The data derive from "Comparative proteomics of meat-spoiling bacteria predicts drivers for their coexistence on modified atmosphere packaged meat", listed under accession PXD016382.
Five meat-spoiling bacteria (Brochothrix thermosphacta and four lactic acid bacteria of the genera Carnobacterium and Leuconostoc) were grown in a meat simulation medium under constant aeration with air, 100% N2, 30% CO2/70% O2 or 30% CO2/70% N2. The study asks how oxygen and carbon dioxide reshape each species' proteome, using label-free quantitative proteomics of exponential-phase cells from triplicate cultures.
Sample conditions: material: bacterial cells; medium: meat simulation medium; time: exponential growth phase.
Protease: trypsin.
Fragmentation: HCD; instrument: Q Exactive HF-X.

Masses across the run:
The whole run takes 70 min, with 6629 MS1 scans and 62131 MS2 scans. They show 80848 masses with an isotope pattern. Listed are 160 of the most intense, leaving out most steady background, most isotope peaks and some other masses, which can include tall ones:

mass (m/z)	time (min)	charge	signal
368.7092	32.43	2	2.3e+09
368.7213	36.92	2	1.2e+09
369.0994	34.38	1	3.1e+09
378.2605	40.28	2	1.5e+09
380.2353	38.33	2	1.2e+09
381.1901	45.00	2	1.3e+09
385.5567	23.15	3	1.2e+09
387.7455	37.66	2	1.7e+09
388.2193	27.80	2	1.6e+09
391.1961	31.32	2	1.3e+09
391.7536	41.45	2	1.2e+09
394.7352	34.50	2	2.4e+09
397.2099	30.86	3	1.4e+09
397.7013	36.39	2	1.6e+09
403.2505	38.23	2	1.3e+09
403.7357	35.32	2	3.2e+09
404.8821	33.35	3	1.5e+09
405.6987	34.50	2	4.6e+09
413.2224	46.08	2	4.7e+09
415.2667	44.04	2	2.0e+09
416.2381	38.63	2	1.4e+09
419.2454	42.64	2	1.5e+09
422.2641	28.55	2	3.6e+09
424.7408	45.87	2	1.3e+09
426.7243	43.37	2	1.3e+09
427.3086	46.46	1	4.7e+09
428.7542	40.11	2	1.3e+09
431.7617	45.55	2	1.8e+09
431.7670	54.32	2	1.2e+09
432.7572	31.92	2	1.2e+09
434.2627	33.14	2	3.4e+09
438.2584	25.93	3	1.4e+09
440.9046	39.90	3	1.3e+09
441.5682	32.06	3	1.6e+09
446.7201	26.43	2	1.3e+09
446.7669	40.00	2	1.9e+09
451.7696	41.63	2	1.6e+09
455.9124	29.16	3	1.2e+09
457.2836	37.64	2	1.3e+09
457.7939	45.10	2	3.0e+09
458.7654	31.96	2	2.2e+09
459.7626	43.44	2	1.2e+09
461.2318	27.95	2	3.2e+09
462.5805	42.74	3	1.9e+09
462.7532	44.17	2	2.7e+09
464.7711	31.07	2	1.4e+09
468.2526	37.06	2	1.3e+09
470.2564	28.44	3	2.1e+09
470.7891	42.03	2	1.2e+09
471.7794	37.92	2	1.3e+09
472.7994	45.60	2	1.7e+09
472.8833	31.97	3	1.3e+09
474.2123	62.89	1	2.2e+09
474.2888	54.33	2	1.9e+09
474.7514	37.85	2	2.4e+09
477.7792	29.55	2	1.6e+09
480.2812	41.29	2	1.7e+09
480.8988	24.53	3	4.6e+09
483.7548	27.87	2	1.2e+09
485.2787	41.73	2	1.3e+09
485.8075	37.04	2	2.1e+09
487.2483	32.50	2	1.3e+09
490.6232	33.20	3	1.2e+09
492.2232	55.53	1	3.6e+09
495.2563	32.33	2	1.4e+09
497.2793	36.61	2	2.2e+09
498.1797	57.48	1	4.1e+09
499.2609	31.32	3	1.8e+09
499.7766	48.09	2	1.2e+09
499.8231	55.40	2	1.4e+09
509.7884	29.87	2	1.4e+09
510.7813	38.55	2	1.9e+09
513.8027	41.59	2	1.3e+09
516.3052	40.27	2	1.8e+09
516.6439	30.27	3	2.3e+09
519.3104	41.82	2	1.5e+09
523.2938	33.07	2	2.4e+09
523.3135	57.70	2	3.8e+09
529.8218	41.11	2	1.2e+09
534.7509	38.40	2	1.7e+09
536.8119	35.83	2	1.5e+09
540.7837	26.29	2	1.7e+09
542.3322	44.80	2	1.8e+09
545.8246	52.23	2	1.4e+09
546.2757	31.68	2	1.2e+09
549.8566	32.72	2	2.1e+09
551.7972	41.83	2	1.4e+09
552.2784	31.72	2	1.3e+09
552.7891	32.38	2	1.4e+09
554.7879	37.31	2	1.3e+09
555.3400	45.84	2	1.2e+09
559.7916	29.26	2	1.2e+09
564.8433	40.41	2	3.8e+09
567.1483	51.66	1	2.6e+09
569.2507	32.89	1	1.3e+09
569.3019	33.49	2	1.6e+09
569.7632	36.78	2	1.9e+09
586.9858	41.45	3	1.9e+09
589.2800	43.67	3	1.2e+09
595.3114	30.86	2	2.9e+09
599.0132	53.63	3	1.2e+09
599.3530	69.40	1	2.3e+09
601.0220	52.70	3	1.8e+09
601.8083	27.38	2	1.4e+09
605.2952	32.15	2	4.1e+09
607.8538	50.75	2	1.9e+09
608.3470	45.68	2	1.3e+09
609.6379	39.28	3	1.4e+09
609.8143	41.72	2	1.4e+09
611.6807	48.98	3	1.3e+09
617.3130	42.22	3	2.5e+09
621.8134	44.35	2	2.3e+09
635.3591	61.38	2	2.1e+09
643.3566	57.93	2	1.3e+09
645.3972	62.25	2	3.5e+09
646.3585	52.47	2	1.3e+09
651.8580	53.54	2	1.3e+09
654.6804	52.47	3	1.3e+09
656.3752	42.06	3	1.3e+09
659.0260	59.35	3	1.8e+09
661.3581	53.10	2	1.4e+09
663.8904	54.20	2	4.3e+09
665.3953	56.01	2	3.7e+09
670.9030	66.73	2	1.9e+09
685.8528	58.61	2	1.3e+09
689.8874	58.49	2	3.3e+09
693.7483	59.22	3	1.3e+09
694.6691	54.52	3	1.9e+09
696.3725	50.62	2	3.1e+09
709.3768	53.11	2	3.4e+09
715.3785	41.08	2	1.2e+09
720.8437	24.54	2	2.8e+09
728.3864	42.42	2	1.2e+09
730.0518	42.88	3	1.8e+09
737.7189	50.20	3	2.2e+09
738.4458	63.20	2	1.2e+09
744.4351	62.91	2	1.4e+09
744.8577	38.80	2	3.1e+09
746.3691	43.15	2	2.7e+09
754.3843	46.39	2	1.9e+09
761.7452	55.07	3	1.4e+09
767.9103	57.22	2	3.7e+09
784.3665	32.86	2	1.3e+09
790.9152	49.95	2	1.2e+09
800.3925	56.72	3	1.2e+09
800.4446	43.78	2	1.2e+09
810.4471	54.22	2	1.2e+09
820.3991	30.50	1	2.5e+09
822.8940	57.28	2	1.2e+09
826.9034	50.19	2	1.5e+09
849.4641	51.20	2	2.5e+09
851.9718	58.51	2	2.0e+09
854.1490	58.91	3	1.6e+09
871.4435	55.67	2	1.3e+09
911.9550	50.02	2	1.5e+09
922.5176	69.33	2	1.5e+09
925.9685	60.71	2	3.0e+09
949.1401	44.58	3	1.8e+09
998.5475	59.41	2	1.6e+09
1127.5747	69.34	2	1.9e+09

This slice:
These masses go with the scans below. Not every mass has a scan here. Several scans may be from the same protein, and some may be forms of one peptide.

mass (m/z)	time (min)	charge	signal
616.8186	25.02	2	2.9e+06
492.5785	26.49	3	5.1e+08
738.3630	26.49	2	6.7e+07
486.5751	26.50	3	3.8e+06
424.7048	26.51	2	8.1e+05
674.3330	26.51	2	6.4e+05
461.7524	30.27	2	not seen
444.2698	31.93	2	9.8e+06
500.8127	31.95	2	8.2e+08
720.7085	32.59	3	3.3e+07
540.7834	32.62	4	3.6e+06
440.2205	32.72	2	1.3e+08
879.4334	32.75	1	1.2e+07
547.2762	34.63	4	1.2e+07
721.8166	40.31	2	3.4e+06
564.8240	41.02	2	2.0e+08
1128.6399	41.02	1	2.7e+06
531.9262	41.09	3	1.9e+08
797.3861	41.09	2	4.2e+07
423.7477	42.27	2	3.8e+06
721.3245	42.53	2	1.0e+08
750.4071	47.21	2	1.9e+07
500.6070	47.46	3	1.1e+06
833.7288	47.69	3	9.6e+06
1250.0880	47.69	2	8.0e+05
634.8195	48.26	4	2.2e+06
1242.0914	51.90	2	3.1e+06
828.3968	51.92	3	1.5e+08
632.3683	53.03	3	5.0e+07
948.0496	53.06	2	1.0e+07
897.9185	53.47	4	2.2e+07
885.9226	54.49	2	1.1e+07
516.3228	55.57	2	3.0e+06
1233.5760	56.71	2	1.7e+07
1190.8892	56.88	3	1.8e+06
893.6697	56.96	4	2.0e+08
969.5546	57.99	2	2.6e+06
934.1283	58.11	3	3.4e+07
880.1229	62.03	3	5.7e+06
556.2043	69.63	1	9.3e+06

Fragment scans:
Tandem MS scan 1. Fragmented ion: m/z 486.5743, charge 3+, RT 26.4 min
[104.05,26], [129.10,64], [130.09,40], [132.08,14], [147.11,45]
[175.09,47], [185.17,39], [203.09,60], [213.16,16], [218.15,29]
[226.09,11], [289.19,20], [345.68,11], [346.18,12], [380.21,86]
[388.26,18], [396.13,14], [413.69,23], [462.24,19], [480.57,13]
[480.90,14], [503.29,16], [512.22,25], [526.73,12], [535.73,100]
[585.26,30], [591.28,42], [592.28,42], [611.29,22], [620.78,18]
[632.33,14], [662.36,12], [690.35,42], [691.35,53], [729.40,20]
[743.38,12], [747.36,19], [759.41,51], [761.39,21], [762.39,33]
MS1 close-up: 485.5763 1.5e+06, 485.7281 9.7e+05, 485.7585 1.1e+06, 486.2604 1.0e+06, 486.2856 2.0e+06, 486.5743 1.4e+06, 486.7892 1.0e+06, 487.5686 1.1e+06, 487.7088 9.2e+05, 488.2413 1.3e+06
Top hit: QDREVT(-h2o)DEDVAAK (fair, 80%) or anything else (speculative, 20%)
Assignments: y1-H2O (129.10), y1-NH3 (130.09), y1 (147.11), y2 (218.15), b2-H2O (226.09), y3 (289.19), y4 (388.26), b7²⁺ (413.69), precursor-H2O³⁺ (480.57), precursor-NH3³⁺ (480.90), y5 (503.29), b4-NH3 (512.22), b9-H2O²⁺ (526.73), b9²⁺ (535.73), b10²⁺ (585.26), b5-NH3 (611.29), b11²⁺ (620.78), y6 (632.33), y7 (747.36)

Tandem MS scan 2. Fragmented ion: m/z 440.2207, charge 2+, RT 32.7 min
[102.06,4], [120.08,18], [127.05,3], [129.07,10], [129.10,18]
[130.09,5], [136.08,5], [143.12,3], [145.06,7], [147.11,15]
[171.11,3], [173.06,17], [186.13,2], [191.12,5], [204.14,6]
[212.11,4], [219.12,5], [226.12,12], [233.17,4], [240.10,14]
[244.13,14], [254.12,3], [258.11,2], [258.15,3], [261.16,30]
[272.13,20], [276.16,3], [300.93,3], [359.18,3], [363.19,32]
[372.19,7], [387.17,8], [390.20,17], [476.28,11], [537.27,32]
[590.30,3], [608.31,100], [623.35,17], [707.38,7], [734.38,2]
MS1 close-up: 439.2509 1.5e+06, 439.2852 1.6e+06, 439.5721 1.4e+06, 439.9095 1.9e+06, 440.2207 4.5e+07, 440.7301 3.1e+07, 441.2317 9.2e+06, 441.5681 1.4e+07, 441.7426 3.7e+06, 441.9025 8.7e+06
Top hit: DGVAFEGGK (firm, 99%)
Assignments: imm(E) (102.06), imm(F) (120.08), y1-H2O (129.10), y1-NH3 (130.09), int VA-CO (143.12), a2 (145.06), y1 (147.11), int VA (171.11), b2 (173.06), y2-H2O (186.13), int AF-CO (191.12), y2 (204.14), int AF (219.12), a3 (244.13), b3-H2O (254.12), y3 (261.16), b3 (272.13), y4-H2O (372.19), y4 (390.20), y5 (537.27), y6-H2O (590.30), y6 (608.31), y7 (707.38)

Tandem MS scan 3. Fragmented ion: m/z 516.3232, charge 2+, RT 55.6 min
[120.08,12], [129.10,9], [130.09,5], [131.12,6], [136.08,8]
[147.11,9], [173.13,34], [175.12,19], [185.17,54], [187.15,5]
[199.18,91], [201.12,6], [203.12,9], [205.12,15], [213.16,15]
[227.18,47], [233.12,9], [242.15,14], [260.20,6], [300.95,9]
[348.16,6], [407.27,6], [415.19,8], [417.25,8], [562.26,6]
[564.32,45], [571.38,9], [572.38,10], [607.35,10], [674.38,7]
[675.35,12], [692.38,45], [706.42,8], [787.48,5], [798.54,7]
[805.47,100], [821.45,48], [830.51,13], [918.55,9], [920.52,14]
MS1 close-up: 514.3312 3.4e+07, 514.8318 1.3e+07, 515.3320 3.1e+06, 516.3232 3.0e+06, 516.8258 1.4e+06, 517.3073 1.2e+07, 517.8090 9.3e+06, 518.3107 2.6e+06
Top hit: LIIQFIER (firm, 99%)
Assignments: imm(F) (120.08), y1 (175.12), a2 (199.18), b2 (227.18), int IQ (242.15), y3 (417.25), y4 (564.32), y5-NH3 (675.35), y5 (692.38), y6 (805.47), y7 (918.55)
Apparently also in the isolation window: IVDVAEFLK [z=2] - y1 (147.11), b2 (213.16), y2 (260.20), y3 (407.27), y5 (607.35), y6 (706.42), y7 (821.45), y8 (920.52)

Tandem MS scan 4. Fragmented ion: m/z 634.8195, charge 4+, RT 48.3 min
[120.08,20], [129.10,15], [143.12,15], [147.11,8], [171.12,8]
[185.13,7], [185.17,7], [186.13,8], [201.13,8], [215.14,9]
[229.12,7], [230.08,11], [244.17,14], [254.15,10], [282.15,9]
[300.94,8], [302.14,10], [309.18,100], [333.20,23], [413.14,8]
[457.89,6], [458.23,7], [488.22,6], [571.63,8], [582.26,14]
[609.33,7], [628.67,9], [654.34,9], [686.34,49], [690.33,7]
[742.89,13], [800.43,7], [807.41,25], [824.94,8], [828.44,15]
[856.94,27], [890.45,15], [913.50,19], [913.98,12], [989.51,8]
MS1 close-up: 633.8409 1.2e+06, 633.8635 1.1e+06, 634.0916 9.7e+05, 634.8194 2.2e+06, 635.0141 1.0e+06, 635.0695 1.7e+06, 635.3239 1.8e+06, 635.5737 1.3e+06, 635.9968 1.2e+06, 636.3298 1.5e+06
Top hit: (pyro)-QAVDNAEIVELPHVM(ox)VHDEVHR (good, 90%)
Assignments: a3 (254.15), b3 (282.15), y11³⁺ (457.89), y11³⁺+i (458.23), y14³⁺ (571.63), b6 (582.26), y15³⁺ (609.33), y11-CH4SO²⁺ (654.34), y11²⁺ (686.34), y12²⁺ (742.89), y13²⁺ (807.41), y14-CH4SO²⁺ (824.94), y14²⁺ (856.94), y15²⁺ (913.50)

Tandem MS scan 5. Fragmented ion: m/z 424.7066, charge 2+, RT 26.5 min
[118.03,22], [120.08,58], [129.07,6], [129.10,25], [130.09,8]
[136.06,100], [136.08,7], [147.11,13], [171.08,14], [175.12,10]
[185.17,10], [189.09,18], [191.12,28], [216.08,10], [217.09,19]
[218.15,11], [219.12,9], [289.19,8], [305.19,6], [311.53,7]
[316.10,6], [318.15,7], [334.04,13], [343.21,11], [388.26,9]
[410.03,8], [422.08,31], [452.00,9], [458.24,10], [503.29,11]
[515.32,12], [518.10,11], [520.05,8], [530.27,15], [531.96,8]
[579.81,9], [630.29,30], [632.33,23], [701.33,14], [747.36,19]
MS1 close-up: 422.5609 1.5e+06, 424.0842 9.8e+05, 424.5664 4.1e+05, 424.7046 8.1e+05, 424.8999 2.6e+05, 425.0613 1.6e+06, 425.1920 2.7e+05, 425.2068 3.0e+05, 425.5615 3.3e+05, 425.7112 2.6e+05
Top hit: TDEDVAAK (firm, 99%)
Assignments: y1-H2O (129.10), y1-NH3 (130.09), y1 (147.11), a2 (189.09), b2 (217.09), y2 (218.15), y3 (289.19), y4 (388.26), y5 (503.29), y6 (632.33), y7 (747.36)

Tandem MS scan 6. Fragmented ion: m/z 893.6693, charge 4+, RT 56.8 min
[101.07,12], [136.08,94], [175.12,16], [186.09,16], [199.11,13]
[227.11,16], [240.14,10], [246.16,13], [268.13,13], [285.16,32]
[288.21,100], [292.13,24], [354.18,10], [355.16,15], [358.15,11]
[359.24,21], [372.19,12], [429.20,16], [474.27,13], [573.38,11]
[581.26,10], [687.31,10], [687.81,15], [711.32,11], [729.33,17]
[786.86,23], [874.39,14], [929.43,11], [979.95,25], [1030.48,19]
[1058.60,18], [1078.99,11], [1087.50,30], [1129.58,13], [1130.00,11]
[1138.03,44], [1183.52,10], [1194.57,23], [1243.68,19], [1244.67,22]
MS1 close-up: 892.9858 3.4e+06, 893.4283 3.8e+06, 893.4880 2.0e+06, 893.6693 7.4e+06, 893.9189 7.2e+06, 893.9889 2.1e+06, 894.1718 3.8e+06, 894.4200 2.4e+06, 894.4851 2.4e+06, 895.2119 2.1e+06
Top hit: QGVSPEMYYQLTNTTEEDLHKQMEEDADIR at M+1 (good, 90%)
Assignments: a1 (101.07), imm(Y) (136.08), y1 (175.12), b2 (186.09), int PE-CO (199.11), int PE (227.11), b3-NH3 (268.13), b3 (285.16), y2 (288.21), int YQ (292.13), b4-H2O (354.18), b4-NH3 (355.16), int PEM (358.15), b4 (372.19), y4 (474.27), b6-NH3 (581.26), b7-H2O (711.32), b7 (729.33), b8-H2O (874.39), y15²⁺ (929.43), y16²⁺ (979.95), y17²⁺ (1030.48), y18-NH3²⁺ (1078.99), y18²⁺ (1087.50), y19²⁺ (1138.03), b10 (1183.52), y20²⁺ (1194.57)

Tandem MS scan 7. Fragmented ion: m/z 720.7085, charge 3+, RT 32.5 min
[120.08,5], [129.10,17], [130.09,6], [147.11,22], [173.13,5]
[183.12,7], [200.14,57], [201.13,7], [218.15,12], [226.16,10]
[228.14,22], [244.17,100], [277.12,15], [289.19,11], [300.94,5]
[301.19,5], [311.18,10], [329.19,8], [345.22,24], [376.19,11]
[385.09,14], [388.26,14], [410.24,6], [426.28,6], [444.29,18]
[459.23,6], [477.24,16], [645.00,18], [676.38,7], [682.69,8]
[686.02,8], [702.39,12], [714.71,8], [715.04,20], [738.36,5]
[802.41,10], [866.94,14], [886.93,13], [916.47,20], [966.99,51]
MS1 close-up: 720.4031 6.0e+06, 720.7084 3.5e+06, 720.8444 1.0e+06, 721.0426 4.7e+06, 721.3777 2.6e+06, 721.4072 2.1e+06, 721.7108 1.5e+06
Compared with scan 5, the neutral mass is about 1311.71 Da heavier. Recurring here: that scan's y1, y2, y3 and y4.
Top hit: NLTVEKQDREVTDEDVAAK (firm, 99%)
Assignments: y1-H2O (129.10), y1-NH3 (130.09), y1 (147.11), a2 (200.14), y2-NH3 (201.13), y2 (218.15), b2 (228.14), y3 (289.19), a3 (301.19), b3-H2O (311.18), b3 (329.19), y4 (388.26), b4-H2O (410.24), y17³⁺ (645.00), y18³⁺ (682.69), precursor-H2O³⁺ (714.71), precursor-NH3³⁺ (715.04), y13²⁺ (738.36), y14²⁺ (802.41), y15²⁺ (866.94), b15²⁺ (886.93), y16²⁺ (916.47), y17²⁺ (966.99)

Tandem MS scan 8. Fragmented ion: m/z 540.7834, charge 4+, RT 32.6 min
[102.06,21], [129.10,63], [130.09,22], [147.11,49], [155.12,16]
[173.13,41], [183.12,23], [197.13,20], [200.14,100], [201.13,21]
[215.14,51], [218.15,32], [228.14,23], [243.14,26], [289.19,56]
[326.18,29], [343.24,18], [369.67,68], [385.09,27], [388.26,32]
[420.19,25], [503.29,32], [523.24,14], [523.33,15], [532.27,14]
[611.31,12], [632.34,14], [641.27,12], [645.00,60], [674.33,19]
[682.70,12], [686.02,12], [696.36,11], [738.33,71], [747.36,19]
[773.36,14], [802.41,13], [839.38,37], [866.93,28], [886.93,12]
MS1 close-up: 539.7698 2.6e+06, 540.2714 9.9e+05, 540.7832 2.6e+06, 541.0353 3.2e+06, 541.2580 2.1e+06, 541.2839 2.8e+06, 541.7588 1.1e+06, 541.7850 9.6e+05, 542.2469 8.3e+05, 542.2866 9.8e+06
Same neutral mass as scan 7, at another charge and at about the same time. Recurring here: that scan's y1, y2, y3, y4, y14²⁺, y15²⁺, y17³⁺ and y18³⁺.
Top hit: NLTVEKQDREVTDEDVAAK (firm, 99%)
Assignments: imm(E) (102.06), y1-H2O (129.10), y1-NH3 (130.09), y1 (147.11), int LT-H2O (197.13), a2 (200.14), y2-NH3 (201.13), int LT (215.14), y2 (218.15), b2 (228.14), y3 (289.19), y4 (388.26), y5 (503.29), y16³⁺ (611.31), y6 (632.34), y17³⁺ (645.00), y12²⁺ (674.33), y18³⁺ (682.70), y7 (747.36), y14²⁺ (802.41), y15²⁺ (866.93), b15²⁺ (886.93)

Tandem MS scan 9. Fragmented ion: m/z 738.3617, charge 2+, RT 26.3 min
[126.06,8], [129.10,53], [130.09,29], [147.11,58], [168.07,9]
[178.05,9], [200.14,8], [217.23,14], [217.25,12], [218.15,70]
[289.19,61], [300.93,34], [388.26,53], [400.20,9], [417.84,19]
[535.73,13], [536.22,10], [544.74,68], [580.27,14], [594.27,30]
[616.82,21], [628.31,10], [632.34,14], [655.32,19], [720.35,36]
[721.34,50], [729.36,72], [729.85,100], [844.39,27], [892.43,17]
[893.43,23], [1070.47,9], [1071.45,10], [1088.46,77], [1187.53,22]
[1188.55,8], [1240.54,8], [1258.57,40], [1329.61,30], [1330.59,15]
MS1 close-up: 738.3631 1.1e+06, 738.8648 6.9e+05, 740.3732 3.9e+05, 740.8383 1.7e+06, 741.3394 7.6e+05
Relative to scan 5, this peptide measures about 627.31 Da heavier. The two peak together, so the shorter may have broken off the longer in the ion source. Shared peaks include scan 5's y1, y2, y3 and y4. Shifted by that mass: scan 5's b2 to 844.39 (b7 here).
Top hit: QDREVTDEDVAAK (firm, 99%)
Assignments: y1-H2O (129.10), y1-NH3 (130.09), y1 (147.11), y2-H2O (200.14), y2 (218.15), y3 (289.19), y4 (388.26), b3 (400.20), b9-H2O²⁺ (535.73), b9-NH3²⁺ (536.22), b9²⁺ (544.74), b10²⁺ (594.27), y11²⁺ (616.82), b5 (628.31), b6 (729.36), precursor-NH3²⁺ (729.85), b7 (844.39), b9-NH3 (1071.45), b9 (1088.46), b10 (1187.53), b11 (1258.57), b12 (1329.61)

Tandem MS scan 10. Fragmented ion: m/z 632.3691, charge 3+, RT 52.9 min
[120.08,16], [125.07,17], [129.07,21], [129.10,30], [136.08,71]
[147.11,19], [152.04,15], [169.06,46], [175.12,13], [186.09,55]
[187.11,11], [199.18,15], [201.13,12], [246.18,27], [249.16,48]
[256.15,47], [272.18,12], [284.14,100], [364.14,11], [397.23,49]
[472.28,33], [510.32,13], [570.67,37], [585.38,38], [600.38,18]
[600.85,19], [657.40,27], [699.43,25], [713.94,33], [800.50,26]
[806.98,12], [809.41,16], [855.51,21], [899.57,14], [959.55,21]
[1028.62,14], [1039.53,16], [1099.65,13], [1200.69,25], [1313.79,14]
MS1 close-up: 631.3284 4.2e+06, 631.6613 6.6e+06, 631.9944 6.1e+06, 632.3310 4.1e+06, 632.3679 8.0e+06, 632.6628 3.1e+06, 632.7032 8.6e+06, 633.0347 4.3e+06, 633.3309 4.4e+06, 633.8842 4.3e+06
Top hit: GQPWIITAEVTVKPEVK (firm, 99%)
Assignments: y1-H2O (129.10), y1 (147.11), b2-NH3 (169.06), b2 (186.09), int VT (201.13), y2 (246.18), int PW-CO (256.15), int PW (284.14), int PWI (397.23), y4 (472.28), int PWII (510.32), y15³⁺ (570.67), y5 (600.38), y11²⁺ (600.85), y12²⁺ (657.40), y13²⁺ (713.94), y7 (800.50), y14²⁺ (806.98), y15²⁺ (855.51), y8 (899.57), y9 (1028.62), y10 (1099.65), y11 (1200.69), y12 (1313.79)

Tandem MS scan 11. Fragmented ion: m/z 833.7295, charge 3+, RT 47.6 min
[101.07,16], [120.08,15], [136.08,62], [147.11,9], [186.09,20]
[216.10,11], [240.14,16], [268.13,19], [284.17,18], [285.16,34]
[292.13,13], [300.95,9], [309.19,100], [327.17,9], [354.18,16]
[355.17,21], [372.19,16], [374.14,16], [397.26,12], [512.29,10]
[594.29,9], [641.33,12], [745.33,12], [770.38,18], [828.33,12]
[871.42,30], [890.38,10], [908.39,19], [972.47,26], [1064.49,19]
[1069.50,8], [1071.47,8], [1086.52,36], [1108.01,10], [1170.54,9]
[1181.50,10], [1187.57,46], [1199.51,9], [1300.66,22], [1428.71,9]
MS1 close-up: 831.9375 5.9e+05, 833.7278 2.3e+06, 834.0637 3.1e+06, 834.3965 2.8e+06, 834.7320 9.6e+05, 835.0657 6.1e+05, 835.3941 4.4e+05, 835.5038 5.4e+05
Top hit: QGVSPEM(ox)YYQLTNTTEEDLHK (firm, 99%)
Assignments: a1 (101.07), imm(Y) (136.08), y1 (147.11), b2 (186.09), int TN (216.10), b3-NH3 (268.13), y2 (284.17), b3 (285.16), int YQ (292.13), b4-H2O (354.18), b4-NH3 (355.17), b4 (372.19), int PEM(ox) (374.14), y3 (397.26), y4 (512.29), y10²⁺ (594.29), y5 (641.33), b7 (745.33), y6 (770.38), int PEM(ox)YYQ (828.33), y7 (871.42), b8-H2O (890.38), b8 (908.39), y8 (972.47), y17²⁺ (1064.49), y9-NH3 (1069.50), b9 (1071.47), y9 (1086.52), y18²⁺ (1108.01), y10-NH3 (1170.54), b10-H2O (1181.50), y10 (1187.57), b10 (1199.51), y11 (1300.66), y12 (1428.71)

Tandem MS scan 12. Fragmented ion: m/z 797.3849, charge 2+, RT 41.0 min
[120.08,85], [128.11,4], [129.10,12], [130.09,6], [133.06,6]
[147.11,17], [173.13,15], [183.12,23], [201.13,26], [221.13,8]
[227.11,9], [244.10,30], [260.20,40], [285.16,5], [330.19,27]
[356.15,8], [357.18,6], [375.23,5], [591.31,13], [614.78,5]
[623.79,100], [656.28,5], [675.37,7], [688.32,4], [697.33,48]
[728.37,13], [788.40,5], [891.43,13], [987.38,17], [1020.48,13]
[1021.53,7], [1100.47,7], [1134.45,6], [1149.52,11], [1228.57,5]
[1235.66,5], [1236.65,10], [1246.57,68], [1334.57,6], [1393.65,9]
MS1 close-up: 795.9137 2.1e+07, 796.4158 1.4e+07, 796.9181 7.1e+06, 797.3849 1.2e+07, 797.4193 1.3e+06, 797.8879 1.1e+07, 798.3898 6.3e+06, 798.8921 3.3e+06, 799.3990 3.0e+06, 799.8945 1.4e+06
Top hit: VTFPEEYHSEDLK (firm, 99%)
Assignments: imm(F) (120.08), y1-H2O (129.10), y1-NH3 (130.09), y1 (147.11), a2 (173.13), b2-H2O (183.12), b2 (201.13), int PE (227.11), y2 (260.20), b3-H2O (330.19), int PEE (356.15), y3 (375.23), y5 (591.31), y10-H2O²⁺ (614.78), y10²⁺ (623.79), int PEEYH (656.28), y11-H2O²⁺ (688.32), y11²⁺ (697.33), y6 (728.37), y7 (891.43), y8 (1020.48), y9 (1149.52), y10-H2O (1228.57), y10 (1246.57), b11 (1334.57), y11 (1393.65)

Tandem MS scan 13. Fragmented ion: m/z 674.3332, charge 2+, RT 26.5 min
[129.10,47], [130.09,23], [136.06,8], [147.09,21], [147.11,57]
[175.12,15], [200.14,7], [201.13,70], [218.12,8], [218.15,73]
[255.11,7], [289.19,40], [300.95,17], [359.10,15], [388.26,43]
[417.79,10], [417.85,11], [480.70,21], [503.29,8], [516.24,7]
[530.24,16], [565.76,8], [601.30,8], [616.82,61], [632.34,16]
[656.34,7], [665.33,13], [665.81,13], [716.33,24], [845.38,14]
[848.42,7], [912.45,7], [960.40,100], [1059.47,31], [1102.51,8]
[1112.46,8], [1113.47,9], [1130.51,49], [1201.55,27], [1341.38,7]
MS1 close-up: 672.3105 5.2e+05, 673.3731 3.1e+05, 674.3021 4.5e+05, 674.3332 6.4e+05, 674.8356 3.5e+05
Against scan 9, this peptide measures about 128.06 Da lighter. The two peak together, so the shorter may have broken off the longer in the ion source. The peaks in common include scan 9's y1, y2, y3, y4 and y11²⁺. Shifted by that mass, divided by the ion's charge: scan 9's b6 to 601.30 (b5 here), b7 to 716.33 (b6 here), b9 to 960.40 (b8 here), b9²⁺ to 480.70 (b8²⁺ here), b10 to 1059.47 (b9 here).
Top hit: DREVTDEDVAAK (firm, 99%)
Assignments: y1-H2O (129.10), y1-NH3 (130.09), y1 (147.11), y2-H2O (200.14), y2-NH3 (201.13), y2 (218.15), b2-NH3 (255.11), y3 (289.19), y4 (388.26), b8²⁺ (480.70), y5 (503.29), b9²⁺ (530.24), b10²⁺ (565.76), b5 (601.30), y11²⁺ (616.82), y6 (632.34), precursor-H2O²⁺ (665.33), precursor-NH3²⁺ (665.81), b6 (716.33), b7 (845.38), y8 (848.42), b8 (960.40), b9 (1059.47), a10 (1102.51), b10-NH3 (1113.47), b10 (1130.51), b11 (1201.55)

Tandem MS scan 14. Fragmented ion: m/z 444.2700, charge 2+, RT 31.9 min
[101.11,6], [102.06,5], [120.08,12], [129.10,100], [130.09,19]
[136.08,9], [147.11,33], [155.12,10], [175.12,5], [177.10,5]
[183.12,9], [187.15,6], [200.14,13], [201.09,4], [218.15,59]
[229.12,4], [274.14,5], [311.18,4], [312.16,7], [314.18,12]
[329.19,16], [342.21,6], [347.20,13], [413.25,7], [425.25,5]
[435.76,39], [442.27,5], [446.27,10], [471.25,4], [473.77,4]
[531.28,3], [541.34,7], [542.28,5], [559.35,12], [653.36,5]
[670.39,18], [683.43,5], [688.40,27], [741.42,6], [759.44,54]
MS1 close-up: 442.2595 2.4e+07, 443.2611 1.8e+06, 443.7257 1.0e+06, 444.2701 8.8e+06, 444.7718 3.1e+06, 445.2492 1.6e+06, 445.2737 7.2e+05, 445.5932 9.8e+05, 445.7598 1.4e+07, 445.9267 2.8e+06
Top hit: KAELVEAK (firm, 99%)
Assignments: a1 (101.11), imm(E) (102.06), y1-H2O (129.10), y1-NH3 (130.09), y1 (147.11), b2-NH3 (183.12), b2 (200.14), int AE (201.09), y2 (218.15), int VE (229.12), b3-H2O (311.18), b3-NH3 (312.16), int AEL (314.18), b3 (329.19), int ELV (342.21), y3 (347.20), int AELV (413.25), b4-NH3 (425.25), precursor-NH3²⁺ (435.76), b4 (442.27), y4 (446.27), int ELVE (471.25), b5 (541.34), y5 (559.35), b6-NH3 (653.36), b6 (670.39), y6 (688.40), b7 (741.42), y7 (759.44)

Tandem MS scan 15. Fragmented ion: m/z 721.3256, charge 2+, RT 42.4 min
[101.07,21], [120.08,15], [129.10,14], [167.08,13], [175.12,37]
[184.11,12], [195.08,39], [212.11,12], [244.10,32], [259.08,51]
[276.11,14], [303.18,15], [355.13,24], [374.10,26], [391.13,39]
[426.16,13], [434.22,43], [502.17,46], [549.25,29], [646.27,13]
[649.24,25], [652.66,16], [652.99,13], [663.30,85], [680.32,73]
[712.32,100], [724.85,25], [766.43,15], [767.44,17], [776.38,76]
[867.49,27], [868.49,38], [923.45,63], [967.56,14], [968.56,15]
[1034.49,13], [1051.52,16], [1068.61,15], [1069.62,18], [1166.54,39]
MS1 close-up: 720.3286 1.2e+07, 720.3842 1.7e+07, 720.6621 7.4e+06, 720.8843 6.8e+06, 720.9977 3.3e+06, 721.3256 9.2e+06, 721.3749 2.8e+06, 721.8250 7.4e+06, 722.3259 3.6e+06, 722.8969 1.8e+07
Top hit: QM(ox)DQFLNDMQR (firm, 99%)
Assignments: a1 (101.07), imm(F) (120.08), y1 (175.12), b2-CH4SO (212.11), int DQ (244.10), b2-NH3 (259.08), b2 (276.11), y2 (303.18), b3-NH3 (374.10), b3 (391.13), y3 (434.22), b4-NH3 (502.17), y4 (549.25), y5-NH3 (646.27), b5-NH3 (649.24), y5 (663.30), precursor-H2O²⁺ (712.32), y6 (776.38), y7 (923.45), y8-NH3 (1034.49), y8 (1051.52), y9 (1166.54)

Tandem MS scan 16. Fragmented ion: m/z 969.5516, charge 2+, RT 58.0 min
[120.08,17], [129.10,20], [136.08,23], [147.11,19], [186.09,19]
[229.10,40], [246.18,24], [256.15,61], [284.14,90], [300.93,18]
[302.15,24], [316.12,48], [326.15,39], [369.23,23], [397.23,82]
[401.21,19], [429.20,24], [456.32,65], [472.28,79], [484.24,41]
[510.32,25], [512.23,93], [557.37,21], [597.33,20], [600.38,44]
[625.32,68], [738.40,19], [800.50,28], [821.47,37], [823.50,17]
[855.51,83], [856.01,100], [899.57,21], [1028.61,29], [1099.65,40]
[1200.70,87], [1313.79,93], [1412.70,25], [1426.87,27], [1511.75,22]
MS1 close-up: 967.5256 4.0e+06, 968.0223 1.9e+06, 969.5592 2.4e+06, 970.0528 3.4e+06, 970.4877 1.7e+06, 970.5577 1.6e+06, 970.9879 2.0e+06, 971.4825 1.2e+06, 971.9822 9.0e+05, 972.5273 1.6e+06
Against scan 10, this peptide measures about 43.00 Da heavier. The peaks in common include scan 10's y5, y7, y8, y9, y10, y11, y12 and y15²⁺. Shifted by that mass: scan 10's b2 to 229.10.
Top hit: (carb)-GQPWIITAEVTVKPEVK (good, 90%)
Assignments: y1-H2O (129.10), y1 (147.11), b2 (229.10), y2 (246.18), int PW-CO (256.15), int PW (284.14), b3 (326.15), int PWI (397.23), int TAEV (401.21), y4 (472.28), a4 (484.24), int PWII (510.32), b4 (512.23), y5 (600.38), b5 (625.32), b6 (738.40), y7 (800.50), y15²⁺ (855.51), y15²⁺+i (856.01), y8 (899.57), y9 (1028.61), y10 (1099.65), y11 (1200.70), y12 (1313.79), y13 (1426.87)

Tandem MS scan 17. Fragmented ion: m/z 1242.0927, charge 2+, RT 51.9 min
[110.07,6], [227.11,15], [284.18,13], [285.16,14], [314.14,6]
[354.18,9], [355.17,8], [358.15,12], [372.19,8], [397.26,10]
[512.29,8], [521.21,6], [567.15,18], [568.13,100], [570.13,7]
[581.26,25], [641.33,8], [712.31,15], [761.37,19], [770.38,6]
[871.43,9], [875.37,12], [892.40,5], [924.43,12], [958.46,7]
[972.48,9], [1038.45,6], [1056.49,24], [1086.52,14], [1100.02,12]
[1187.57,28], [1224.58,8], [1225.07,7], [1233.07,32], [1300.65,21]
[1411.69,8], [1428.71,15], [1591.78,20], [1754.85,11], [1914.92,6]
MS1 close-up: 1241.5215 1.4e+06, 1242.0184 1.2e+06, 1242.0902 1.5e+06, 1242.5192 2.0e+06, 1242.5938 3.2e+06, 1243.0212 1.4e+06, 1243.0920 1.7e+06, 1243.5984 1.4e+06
Compared with scan 11, the neutral mass is about 16.00 Da lighter. Shared peaks include scan 11's y5, y6, y7, y8, y9, y10, y11 and y12. Shifted by that mass, divided by the ion's charge: that scan's b8 to 892.40, y17²⁺ to 1056.49, y18²⁺ to 1100.02.
Top hit: QGVSPEMYYQLTNTTEEDLHK (firm, 99%)
Assignments: imm(H) (110.07), int PE (227.11), y2 (284.18), b3 (285.16), int SPE (314.14), b4-H2O (354.18), b4-NH3 (355.17), int PEM (358.15), b4 (372.19), y3 (397.26), y4 (512.29), int PEMY (521.21), b6-NH3 (581.26), y5 (641.33), b7-NH3 (712.31), y6 (770.38), y7 (871.43), b8-NH3 (875.37), b8 (892.40), y8 (972.48), y17²⁺ (1056.49), y9 (1086.52), y18²⁺ (1100.02), y10 (1187.57), precursor-H2O²⁺ (1233.07), y11 (1300.65), y12-NH3 (1411.69), y12 (1428.71), y13 (1591.78), y14 (1754.85)

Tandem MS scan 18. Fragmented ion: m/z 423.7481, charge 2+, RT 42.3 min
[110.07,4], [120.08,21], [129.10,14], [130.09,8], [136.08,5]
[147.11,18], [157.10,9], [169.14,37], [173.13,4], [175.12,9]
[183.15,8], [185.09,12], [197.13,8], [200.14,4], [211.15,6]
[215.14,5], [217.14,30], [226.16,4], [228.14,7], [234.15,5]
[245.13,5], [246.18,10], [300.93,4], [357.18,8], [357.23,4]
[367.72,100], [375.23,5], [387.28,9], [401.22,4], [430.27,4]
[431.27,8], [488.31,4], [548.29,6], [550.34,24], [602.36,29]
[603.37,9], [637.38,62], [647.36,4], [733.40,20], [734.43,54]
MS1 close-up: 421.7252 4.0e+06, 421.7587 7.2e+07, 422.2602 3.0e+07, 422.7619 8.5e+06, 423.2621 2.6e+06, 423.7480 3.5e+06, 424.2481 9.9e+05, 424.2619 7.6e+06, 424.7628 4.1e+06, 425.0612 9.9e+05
Top hit: LMNIEVK (firm, 99%)
Assignments: y1-H2O (129.10), y1-NH3 (130.09), y1 (147.11), a2 (217.14), b2 (245.13), y2 (246.18), y3 (375.23), y4 (488.31), y5 (602.36), y6 (733.40)
Apparently also in the isolation window: IPSYVLR [z=2] - y1 (175.12), b2 (211.15), y3 (387.28), y4 (550.34), y5 (637.38), y6 (734.43)

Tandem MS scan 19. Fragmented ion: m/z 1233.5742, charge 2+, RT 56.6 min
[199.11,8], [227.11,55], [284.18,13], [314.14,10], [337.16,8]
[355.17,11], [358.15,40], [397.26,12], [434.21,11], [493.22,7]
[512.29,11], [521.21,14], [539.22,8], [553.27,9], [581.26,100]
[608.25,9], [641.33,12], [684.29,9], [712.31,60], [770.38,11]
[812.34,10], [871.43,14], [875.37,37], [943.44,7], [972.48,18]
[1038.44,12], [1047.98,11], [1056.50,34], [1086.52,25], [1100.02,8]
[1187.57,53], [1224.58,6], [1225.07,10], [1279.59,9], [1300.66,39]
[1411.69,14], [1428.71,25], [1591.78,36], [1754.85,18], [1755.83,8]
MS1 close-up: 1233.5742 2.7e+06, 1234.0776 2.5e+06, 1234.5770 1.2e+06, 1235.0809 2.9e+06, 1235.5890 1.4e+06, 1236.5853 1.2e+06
Against scan 17, this peptide measures about 17.04 Da lighter. The peaks in common include scan 17's y9, y10, y11, y12, y13, y14, y17²⁺ and y18²⁺. Moved by the same mass: scan 17's b8 to 875.37.
Top hit: (pyro)-QGVSPEMYYQLTNTTEEDLHK (firm, 99%)
Assignments: int PE-CO (199.11), int PE (227.11), y2 (284.18), int SPE (314.14), b4-H2O (337.16), b4 (355.17), int PEM (358.15), y3 (397.26), b5-H2O (434.21), y4 (512.29), int PEMY (521.21), a6 (553.27), b6 (581.26), y5 (641.33), b7 (712.31), y6 (770.38), int PEMYYQ (812.34), y7 (871.43), b8 (875.37), y15²⁺ (943.44), y8 (972.48), b9 (1038.44), y17-NH3²⁺ (1047.98), y17²⁺ (1056.50), y9 (1086.52), y18²⁺ (1100.02), y10 (1187.57), precursor-NH3²⁺ (1225.07), b11 (1279.59), y11 (1300.66), y12-NH3 (1411.69), y12 (1428.71), y13 (1591.78), y14 (1754.85)

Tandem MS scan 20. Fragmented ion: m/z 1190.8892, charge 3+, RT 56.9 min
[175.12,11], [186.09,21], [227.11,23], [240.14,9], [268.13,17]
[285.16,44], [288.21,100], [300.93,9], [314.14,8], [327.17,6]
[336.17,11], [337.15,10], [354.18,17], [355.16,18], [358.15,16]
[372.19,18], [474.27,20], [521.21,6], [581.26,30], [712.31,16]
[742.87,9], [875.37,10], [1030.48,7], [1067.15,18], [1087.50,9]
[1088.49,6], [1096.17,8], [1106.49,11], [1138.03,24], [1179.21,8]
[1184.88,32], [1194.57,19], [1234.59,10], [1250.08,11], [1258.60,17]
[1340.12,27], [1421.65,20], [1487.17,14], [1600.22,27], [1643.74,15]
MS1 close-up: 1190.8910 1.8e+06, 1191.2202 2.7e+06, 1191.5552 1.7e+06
Compared with scan 17, this peptide measures about 1087.47 Da heavier. Recurring here: scan 17's b3 and b4. Moved by the same mass, divided by the ion's charge: that scan's y17²⁺ to 1600.22 (y26²⁺ here), y18²⁺ to 1643.74 (y27²⁺ here).
Top hit: QGVSPEMYYQLTNTTEEDLHKQMEEDADIR (firm, 99%)
Assignments: y1 (175.12), b2 (186.09), int PE (227.11), b3-NH3 (268.13), b3 (285.16), y2 (288.21), int SPE (314.14), b4-H2O (354.18), b4-NH3 (355.16), int PEM (358.15), b4 (372.19), y4 (474.27), int PEMY (521.21), b6-NH3 (581.26), b7-NH3 (712.31), y12²⁺ (742.87), b8-NH3 (875.37), y17²⁺ (1030.48), y18²⁺ (1087.50), y9-H2O (1088.49), y27³⁺ (1096.17), y9 (1106.49), y19²⁺ (1138.03), precursor-H2O³⁺ (1184.88), y20²⁺ (1194.57), y10 (1234.59), y21-NH3²⁺ (1250.08), y21²⁺ (1258.60), y22²⁺ (1340.12), y23²⁺ (1421.65), y24²⁺ (1487.17), y26²⁺ (1600.22), y27²⁺ (1643.74)

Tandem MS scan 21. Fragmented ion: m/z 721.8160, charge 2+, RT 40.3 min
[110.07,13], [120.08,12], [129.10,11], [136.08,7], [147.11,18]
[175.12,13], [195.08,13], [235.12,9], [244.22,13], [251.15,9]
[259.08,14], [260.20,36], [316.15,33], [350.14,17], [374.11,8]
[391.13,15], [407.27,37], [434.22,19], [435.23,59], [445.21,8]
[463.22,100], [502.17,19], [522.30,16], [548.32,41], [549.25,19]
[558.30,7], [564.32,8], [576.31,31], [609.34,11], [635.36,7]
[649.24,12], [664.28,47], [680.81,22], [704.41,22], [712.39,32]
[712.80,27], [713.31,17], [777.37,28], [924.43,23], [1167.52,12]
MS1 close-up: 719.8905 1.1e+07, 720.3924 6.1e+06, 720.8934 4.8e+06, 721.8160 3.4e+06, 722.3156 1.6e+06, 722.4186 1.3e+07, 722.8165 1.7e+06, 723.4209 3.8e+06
Against scan 15, the neutral mass is about 0.98 Da heavier. The peaks in common include scan 15's b3, y1, y3 and y4. Shifted by that mass: scan 15's y5 to 664.28, y6 to 777.37, y7 to 924.43, y9 to 1167.52.
Top hit: QM(ox)DQFLN(deam)DMQR (firm, 99%)
Assignments: imm(F) (120.08), y1 (175.12), b2-NH3 (259.08), b3-NH3 (374.11), b3 (391.13), y3 (434.22), b4-NH3 (502.17), y4 (549.25), b5-NH3 (649.24), y5 (664.28), precursor-NH3²⁺ (713.31), y6 (777.37), y7 (924.43), y9 (1167.52)

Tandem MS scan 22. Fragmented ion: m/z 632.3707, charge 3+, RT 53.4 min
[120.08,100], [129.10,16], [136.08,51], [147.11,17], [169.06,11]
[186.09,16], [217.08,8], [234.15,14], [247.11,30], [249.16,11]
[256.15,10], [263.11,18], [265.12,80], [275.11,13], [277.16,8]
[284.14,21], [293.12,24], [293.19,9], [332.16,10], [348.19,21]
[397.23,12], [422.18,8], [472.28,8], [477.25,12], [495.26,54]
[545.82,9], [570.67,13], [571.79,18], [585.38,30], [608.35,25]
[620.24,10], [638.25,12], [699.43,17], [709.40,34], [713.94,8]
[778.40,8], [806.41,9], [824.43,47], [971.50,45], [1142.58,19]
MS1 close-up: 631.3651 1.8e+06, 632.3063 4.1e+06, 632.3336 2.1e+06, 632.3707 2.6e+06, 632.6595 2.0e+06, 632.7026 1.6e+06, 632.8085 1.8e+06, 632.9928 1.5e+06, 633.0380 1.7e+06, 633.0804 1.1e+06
The same precursor as scan 10 and at about the same time. Shared peaks include scan 10's b2, y1, y4, y13²⁺ and y15³⁺.
Top hit: GQPWIITAEVTVKPEVK (good, 90%)
Assignments: y1-H2O (129.10), y1 (147.11), b2-NH3 (169.06), b2 (186.09), y4 (472.28), y15³⁺ (570.67), y13²⁺ (713.94)

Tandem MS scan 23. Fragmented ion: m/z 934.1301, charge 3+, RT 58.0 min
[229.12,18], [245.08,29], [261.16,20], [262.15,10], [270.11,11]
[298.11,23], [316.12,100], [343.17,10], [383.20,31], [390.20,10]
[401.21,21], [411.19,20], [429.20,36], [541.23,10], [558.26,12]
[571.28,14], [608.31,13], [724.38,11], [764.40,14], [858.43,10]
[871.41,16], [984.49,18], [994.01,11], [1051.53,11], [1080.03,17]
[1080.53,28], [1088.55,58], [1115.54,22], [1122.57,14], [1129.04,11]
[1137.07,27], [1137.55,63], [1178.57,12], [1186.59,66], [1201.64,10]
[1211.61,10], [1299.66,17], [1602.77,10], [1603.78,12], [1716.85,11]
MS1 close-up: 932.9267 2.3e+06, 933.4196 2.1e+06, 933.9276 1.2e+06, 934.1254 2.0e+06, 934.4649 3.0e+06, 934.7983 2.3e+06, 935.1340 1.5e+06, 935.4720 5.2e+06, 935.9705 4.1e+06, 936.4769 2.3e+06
Compared with scan 2, the neutral mass is about 1920.94 Da heavier. The peaks in common include scan 2's y3, y4 and y6.
Top hit: EDAIVNGDTAVIDFEGFKDGVAFEGGK (good, 90%)
Assignments: int ID (229.12), b2 (245.08), y3 (261.16), b3-H2O (298.11), b3 (316.12), int DGVA (343.17), y4 (390.20), a4 (401.21), b4-H2O (411.19), b4 (429.20), y6 (608.31), y8 (764.40), y16²⁺ (858.43), y19²⁺ (994.01), y21²⁺ (1080.03), y21²⁺+i (1080.53), y23²⁺ (1186.59), y12 (1211.61), y15 (1602.77), y15+i (1603.78)

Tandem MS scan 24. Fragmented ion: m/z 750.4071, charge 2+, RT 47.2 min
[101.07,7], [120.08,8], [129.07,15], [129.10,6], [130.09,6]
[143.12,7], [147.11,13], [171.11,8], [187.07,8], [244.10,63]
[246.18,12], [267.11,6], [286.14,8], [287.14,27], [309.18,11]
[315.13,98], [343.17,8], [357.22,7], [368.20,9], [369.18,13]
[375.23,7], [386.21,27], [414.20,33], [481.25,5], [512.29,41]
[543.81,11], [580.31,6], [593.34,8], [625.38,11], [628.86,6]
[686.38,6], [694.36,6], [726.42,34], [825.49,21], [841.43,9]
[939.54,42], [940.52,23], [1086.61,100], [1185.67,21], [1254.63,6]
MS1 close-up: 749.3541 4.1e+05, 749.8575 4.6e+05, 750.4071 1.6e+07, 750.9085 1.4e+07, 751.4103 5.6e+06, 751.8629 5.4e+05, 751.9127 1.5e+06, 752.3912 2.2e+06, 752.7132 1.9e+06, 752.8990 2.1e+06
Top hit: GADAVFNVTIHEVK (firm, 99%)
Assignments: a2 (101.07), imm(F) (120.08), b2 (129.07), y1-H2O (129.10), y1-NH3 (130.09), int AV-CO (143.12), y1 (147.11), int AV (171.11), int AD (187.07), b3 (244.10), y2 (246.18), int HE (267.11), int DAV (286.14), a4 (287.14), b4 (315.13), y3-H2O (357.22), y3 (375.23), a5 (386.21), b5 (414.20), int TIHE (481.25), y4 (512.29), y9²⁺ (543.81), y10²⁺ (593.34), y5 (625.38), y11²⁺ (628.86), y12²⁺ (686.38), y6 (726.42), y7 (825.49), y8 (939.54), y9 (1086.61), y10 (1185.67), b12 (1254.63)

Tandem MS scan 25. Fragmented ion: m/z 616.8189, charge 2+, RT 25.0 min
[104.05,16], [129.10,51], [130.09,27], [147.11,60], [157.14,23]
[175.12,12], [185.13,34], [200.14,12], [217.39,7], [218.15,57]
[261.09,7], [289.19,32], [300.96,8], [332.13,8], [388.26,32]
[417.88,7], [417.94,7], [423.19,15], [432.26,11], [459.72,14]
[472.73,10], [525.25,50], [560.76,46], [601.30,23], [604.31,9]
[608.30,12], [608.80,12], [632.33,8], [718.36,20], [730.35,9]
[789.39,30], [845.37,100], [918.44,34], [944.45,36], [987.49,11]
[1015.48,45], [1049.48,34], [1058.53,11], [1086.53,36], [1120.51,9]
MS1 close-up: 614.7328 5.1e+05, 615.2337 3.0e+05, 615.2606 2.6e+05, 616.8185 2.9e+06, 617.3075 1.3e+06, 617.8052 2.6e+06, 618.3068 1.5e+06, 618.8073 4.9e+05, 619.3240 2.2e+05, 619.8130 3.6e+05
Relative to scan 13, the neutral mass is about 115.03 Da lighter. The peaks in common include scan 13's y1, y2, y3, y4 and y6. Moved by the same mass, divided by the ion's charge: that scan's b6 to 601.30 (b5 here), b7 to 730.35 (b6 here), b8 to 845.37 (b7 here), b8²⁺ to 423.19 (b7²⁺ here), b9 to 944.45 (b8 here).
Top hit: REVTDEDVAAK (firm, 99%)
Assignments: y1-H2O (129.10), y1-NH3 (130.09), y1 (147.11), y2-H2O (200.14), y2 (218.15), y3 (289.19), y4 (388.26), b7²⁺ (423.19), b8²⁺ (472.73), b5 (601.30), precursor-NH3²⁺ (608.30), precursor-NH3²⁺+i (608.80), y6 (632.33), b6 (730.35), b7 (845.37), b8 (944.45), a9 (987.49), b9 (1015.48), a10 (1058.53), b10 (1086.53)

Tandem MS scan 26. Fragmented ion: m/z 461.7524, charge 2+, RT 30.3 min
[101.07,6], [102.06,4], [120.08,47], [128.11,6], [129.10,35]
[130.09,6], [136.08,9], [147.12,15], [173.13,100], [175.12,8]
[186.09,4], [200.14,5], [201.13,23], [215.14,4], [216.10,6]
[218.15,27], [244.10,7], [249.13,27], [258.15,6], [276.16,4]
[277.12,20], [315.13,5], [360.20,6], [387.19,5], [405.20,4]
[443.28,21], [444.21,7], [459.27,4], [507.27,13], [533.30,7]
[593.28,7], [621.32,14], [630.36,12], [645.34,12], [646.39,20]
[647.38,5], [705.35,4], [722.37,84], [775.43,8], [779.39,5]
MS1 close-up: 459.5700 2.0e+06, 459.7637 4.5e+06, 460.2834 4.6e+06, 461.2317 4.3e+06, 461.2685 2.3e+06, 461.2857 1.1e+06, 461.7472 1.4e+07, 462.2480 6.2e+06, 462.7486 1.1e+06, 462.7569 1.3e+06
Top hit: FEIKEEK (firm, 99%)
Assignments: imm(E) (102.06), imm(F) (120.08), y1-H2O (129.10), y1-NH3 (130.09), y1 (147.12), a2 (249.13), y2-H2O (258.15), y2 (276.16), b2 (277.12), y3-H2O (387.19), y3 (405.20), y4 (533.30), y5 (646.39), y6 (775.43)

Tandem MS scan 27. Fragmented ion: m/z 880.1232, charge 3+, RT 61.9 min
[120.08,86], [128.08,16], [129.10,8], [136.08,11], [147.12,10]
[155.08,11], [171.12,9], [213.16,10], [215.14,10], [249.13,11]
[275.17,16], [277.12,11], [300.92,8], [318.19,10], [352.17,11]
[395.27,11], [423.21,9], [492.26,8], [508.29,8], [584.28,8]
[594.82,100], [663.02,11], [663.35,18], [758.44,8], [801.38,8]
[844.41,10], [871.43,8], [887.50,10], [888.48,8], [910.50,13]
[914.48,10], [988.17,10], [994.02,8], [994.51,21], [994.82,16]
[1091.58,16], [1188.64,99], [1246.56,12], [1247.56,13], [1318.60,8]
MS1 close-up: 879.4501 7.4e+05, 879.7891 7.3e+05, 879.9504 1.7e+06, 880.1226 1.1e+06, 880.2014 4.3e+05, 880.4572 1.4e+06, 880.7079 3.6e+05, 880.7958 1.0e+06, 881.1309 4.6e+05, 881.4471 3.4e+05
Top hit: GENTSLELGSNSFIPGFEEQLIGAK at M+1 (good, 90%)
Assignments: imm(F) (120.08), y1-H2O (129.10), y1 (147.12), int PG (155.08), int LG (171.12), int FE-CO (249.13), y3 (275.17), int FE (277.12), b6-H2O (584.28), y11²⁺ (594.82), y7 (758.44), b8 (844.41), y8 (887.50), y17-H2O²⁺ (888.48), y10 (1091.58), y11 (1188.64), b13-H2O (1318.60)

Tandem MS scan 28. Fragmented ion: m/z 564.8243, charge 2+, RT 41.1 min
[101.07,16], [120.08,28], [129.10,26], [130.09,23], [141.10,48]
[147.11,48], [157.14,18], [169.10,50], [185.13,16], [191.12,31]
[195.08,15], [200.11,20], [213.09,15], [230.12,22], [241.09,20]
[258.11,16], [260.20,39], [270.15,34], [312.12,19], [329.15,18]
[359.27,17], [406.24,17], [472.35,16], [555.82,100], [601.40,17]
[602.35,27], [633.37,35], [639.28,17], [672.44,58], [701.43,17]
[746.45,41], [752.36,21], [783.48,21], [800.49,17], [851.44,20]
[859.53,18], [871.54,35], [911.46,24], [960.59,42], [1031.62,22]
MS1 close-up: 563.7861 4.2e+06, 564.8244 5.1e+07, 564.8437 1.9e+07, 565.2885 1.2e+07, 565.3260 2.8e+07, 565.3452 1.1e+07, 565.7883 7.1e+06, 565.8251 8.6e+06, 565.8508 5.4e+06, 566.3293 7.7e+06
Top hit: QEAQAELVLK (firm, 99%)
Assignments: a1 (101.07), y1-H2O (129.10), y1-NH3 (130.09), y1 (147.11), int AQ (200.11), a2 (230.12), b2-NH3 (241.09), b2 (258.11), y2 (260.20), b3-NH3 (312.12), b3 (329.15), y3 (359.27), y4 (472.35), precursor-H2O²⁺ (555.82), y5 (601.40), b6-H2O (639.28), y6 (672.44), b7-H2O (752.36), y7-NH3 (783.48), y7 (800.49), b8-H2O (851.44), y8 (871.54)

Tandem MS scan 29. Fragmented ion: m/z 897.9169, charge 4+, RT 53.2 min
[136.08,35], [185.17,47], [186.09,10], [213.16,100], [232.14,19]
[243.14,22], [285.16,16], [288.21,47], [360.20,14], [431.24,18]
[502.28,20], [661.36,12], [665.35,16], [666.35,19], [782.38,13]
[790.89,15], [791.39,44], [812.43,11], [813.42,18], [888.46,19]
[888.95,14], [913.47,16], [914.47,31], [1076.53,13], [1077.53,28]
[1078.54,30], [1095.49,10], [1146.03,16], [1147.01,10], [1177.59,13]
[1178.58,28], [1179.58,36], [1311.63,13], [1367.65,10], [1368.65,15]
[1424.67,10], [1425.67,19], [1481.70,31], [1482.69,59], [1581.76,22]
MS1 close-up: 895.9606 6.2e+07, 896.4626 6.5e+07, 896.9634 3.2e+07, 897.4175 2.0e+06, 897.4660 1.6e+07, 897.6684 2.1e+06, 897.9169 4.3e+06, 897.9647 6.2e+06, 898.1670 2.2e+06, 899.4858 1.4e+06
Top hit: not identified

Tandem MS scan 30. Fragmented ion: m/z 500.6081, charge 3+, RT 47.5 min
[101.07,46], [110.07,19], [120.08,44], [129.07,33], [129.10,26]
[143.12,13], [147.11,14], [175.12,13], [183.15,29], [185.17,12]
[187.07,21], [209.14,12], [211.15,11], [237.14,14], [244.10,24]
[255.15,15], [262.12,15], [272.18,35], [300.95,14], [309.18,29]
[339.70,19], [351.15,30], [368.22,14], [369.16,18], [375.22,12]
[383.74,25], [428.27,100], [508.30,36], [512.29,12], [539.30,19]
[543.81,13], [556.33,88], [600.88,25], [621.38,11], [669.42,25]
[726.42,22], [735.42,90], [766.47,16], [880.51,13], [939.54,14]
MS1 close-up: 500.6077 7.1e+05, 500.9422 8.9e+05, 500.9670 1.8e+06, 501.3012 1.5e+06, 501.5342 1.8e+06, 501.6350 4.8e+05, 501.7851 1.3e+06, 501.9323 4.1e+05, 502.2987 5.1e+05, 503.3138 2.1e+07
Same neutral mass as scan 24, at another charge and at about the same time. Shared peaks include scan 24's b2, b3, y1, y3, y4, y6, y8 and y9²⁺.
Top hit: GADAVFNVTIHEVK (firm, 99%)
Assignments: a2 (101.07), imm(H) (110.07), imm(F) (120.08), b2 (129.07), y1-H2O (129.10), y1 (147.11), b3 (244.10), y3 (375.22), y4 (512.29), y9²⁺ (543.81), y6 (726.42), y8 (939.54)
Apparently also in the isolation window: HVTIGLGGPLQGVPR [z=3] - y1 (175.12), b2 (237.14), y2 (272.18), y4 (428.27), b5 (508.30), y5 (556.33), b6 (621.38), y6 (669.42), b8 (735.42), y7 (766.47), y9 (880.51)

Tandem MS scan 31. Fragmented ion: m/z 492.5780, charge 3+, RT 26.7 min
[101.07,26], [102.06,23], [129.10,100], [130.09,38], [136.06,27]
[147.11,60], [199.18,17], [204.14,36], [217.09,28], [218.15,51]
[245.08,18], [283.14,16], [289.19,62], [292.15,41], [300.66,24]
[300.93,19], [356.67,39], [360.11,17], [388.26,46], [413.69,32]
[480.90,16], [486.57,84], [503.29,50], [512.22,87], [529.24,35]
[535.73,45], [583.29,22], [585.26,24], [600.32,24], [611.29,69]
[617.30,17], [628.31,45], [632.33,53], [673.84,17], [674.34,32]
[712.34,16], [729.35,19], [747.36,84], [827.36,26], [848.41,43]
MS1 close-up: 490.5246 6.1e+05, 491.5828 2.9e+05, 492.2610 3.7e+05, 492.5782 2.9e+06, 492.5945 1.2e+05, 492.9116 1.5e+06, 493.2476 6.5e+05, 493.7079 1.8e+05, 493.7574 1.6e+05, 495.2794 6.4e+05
Same neutral mass as scan 9, in a different charge state and at about the same time. Shared peaks include that scan's b5, y1, y2, y3 and y4.
Top hit: QDREVTDEDVAAK (firm, 99%)
Assignments: a1 (101.07), imm(E) (102.06), y1-H2O (129.10), y1-NH3 (130.09), y1 (147.11), int TD (217.09), y2 (218.15), int DE (245.08), y3 (289.19), b6-NH3²⁺ (356.67), int DED (360.11), y4 (388.26), b7-H2O²⁺ (413.69), precursor-H2O³⁺ (486.57), y5 (503.29), b4-NH3 (512.22), b4 (529.24), b9-H2O²⁺ (535.73), b10-H2O²⁺ (585.26), a5 (600.32), b5-NH3 (611.29), b5 (628.31), y6 (632.33), y12²⁺ (674.34), b6-NH3 (712.34), y7 (747.36), b7-NH3 (827.36), y8 (848.41)

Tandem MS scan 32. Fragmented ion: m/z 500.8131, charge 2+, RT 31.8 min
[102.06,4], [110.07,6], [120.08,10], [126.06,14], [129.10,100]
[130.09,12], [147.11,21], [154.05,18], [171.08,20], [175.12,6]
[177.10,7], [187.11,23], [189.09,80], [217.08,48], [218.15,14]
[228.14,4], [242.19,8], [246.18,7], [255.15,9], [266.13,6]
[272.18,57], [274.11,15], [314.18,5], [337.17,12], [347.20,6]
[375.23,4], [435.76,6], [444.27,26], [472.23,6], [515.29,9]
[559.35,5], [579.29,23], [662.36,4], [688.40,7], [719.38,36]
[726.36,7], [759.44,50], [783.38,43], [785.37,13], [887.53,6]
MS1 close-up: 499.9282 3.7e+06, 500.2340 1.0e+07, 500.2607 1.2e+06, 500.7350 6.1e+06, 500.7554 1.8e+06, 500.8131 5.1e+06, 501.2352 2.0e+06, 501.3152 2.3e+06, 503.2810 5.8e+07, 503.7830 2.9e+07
Relative to scan 14, this peptide measures about 113.09 Da heavier. The two peak together, so the shorter may have broken off the longer in the ion source. Recurring here: that scan's y1, y2, y3, y5, y6 and y7.
Top hit: IKAELVEAK (firm, 99%)
Assignments: imm(E) (102.06), y1-H2O (129.10), y1-NH3 (130.09), y1 (147.11), y2 (218.15), b2 (242.19), int AEL (314.18), y3 (347.20), y8-NH3²⁺ (435.76), y8²⁺ (444.27), y5 (559.35), y6 (688.40), y7 (759.44), y8 (887.53)

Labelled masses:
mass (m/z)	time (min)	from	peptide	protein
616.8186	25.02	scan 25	REVTDEDVAAK	tig
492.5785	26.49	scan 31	QDREVTDEDVAAK	tig
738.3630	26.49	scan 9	QDREVTDEDVAAK	tig
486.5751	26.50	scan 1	QDREVT(-h2o)DEDVAAK (uncertain)	tig, if the peptide is right
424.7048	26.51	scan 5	TDEDVAAK	tig
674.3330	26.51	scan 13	DREVTDEDVAAK	tig
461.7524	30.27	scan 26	FEIKEEK	tig
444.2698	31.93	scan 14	KAELVEAK	tig
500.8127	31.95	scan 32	IKAELVEAK	tig
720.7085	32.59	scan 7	NLTVEKQDREVTDEDVAAK	tig
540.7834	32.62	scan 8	NLTVEKQDREVTDEDVAAK	tig
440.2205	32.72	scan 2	DGVAFEGGK	tig
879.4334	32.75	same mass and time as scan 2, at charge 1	DGVAFEGGK	tig
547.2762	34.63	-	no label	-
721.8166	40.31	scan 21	QM(ox)DQFLN(deam)DMQR	tig
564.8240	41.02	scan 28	QEAQAELVLK	tig
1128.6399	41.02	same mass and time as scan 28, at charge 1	QEAQAELVLK	tig
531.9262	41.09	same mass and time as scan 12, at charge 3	VTFPEEYHSEDLK	tig
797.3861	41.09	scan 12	VTFPEEYHSEDLK	tig
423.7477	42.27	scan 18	LMNIEVK	Hemolysin family protein (A0AAW9K556)
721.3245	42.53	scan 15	QM(ox)DQFLNDMQR	tig
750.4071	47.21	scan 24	GADAVFNVTIHEVK	tig
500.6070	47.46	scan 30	GADAVFNVTIHEVK	tig
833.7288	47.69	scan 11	QGVSPEM(ox)YYQLTNTTEEDLHK	tig
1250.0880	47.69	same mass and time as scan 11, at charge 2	QGVSPEM(ox)YYQLTNTTEEDLHK	tig
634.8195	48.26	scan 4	(pyro)-QAVDNAEIVELPHVM(ox)VHDEVHR	tig
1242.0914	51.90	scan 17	QGVSPEMYYQLTNTTEEDLHK	tig
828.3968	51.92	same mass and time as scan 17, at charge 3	QGVSPEMYYQLTNTTEEDLHK	tig
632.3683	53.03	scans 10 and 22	GQPWIITAEVTVKPEVK	tig
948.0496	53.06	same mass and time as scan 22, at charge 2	GQPWIITAEVTVKPEVK	tig
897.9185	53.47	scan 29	no label	-
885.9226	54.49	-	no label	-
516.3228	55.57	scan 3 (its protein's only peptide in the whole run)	LIIQFIER	yeiL (rests on one peptide)
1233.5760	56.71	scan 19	(pyro)-QGVSPEMYYQLTNTTEEDLHK	tig
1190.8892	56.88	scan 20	QGVSPEMYYQLTNTTEEDLHKQMEEDADIR	tig
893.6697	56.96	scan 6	QGVSPEMYYQLTNTTEEDLHKQMEEDADIR at M+1	tig
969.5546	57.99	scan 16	(carb)-GQPWIITAEVTVKPEVK	tig
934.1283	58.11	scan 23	EDAIVNGDTAVIDFEGFKDGVAFEGGK	tig
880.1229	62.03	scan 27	GENTSLELGSNSFIPGFEEQLIGAK at M+1	a variant or close relative of tig
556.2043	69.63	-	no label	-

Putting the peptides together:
- Scans 2, 4, 5, 6, 7, 8, 9, 10, 11, 12, 13, 14, 15, 16, 17, 19, 20, 21, 22, 23, 24, 25, 26, 27, 28, 30, 31 and 32: 19 peptides of Trigger factor (tig, A0AAW9JRS1) or of its close relatives. Scan 1 may belong here too.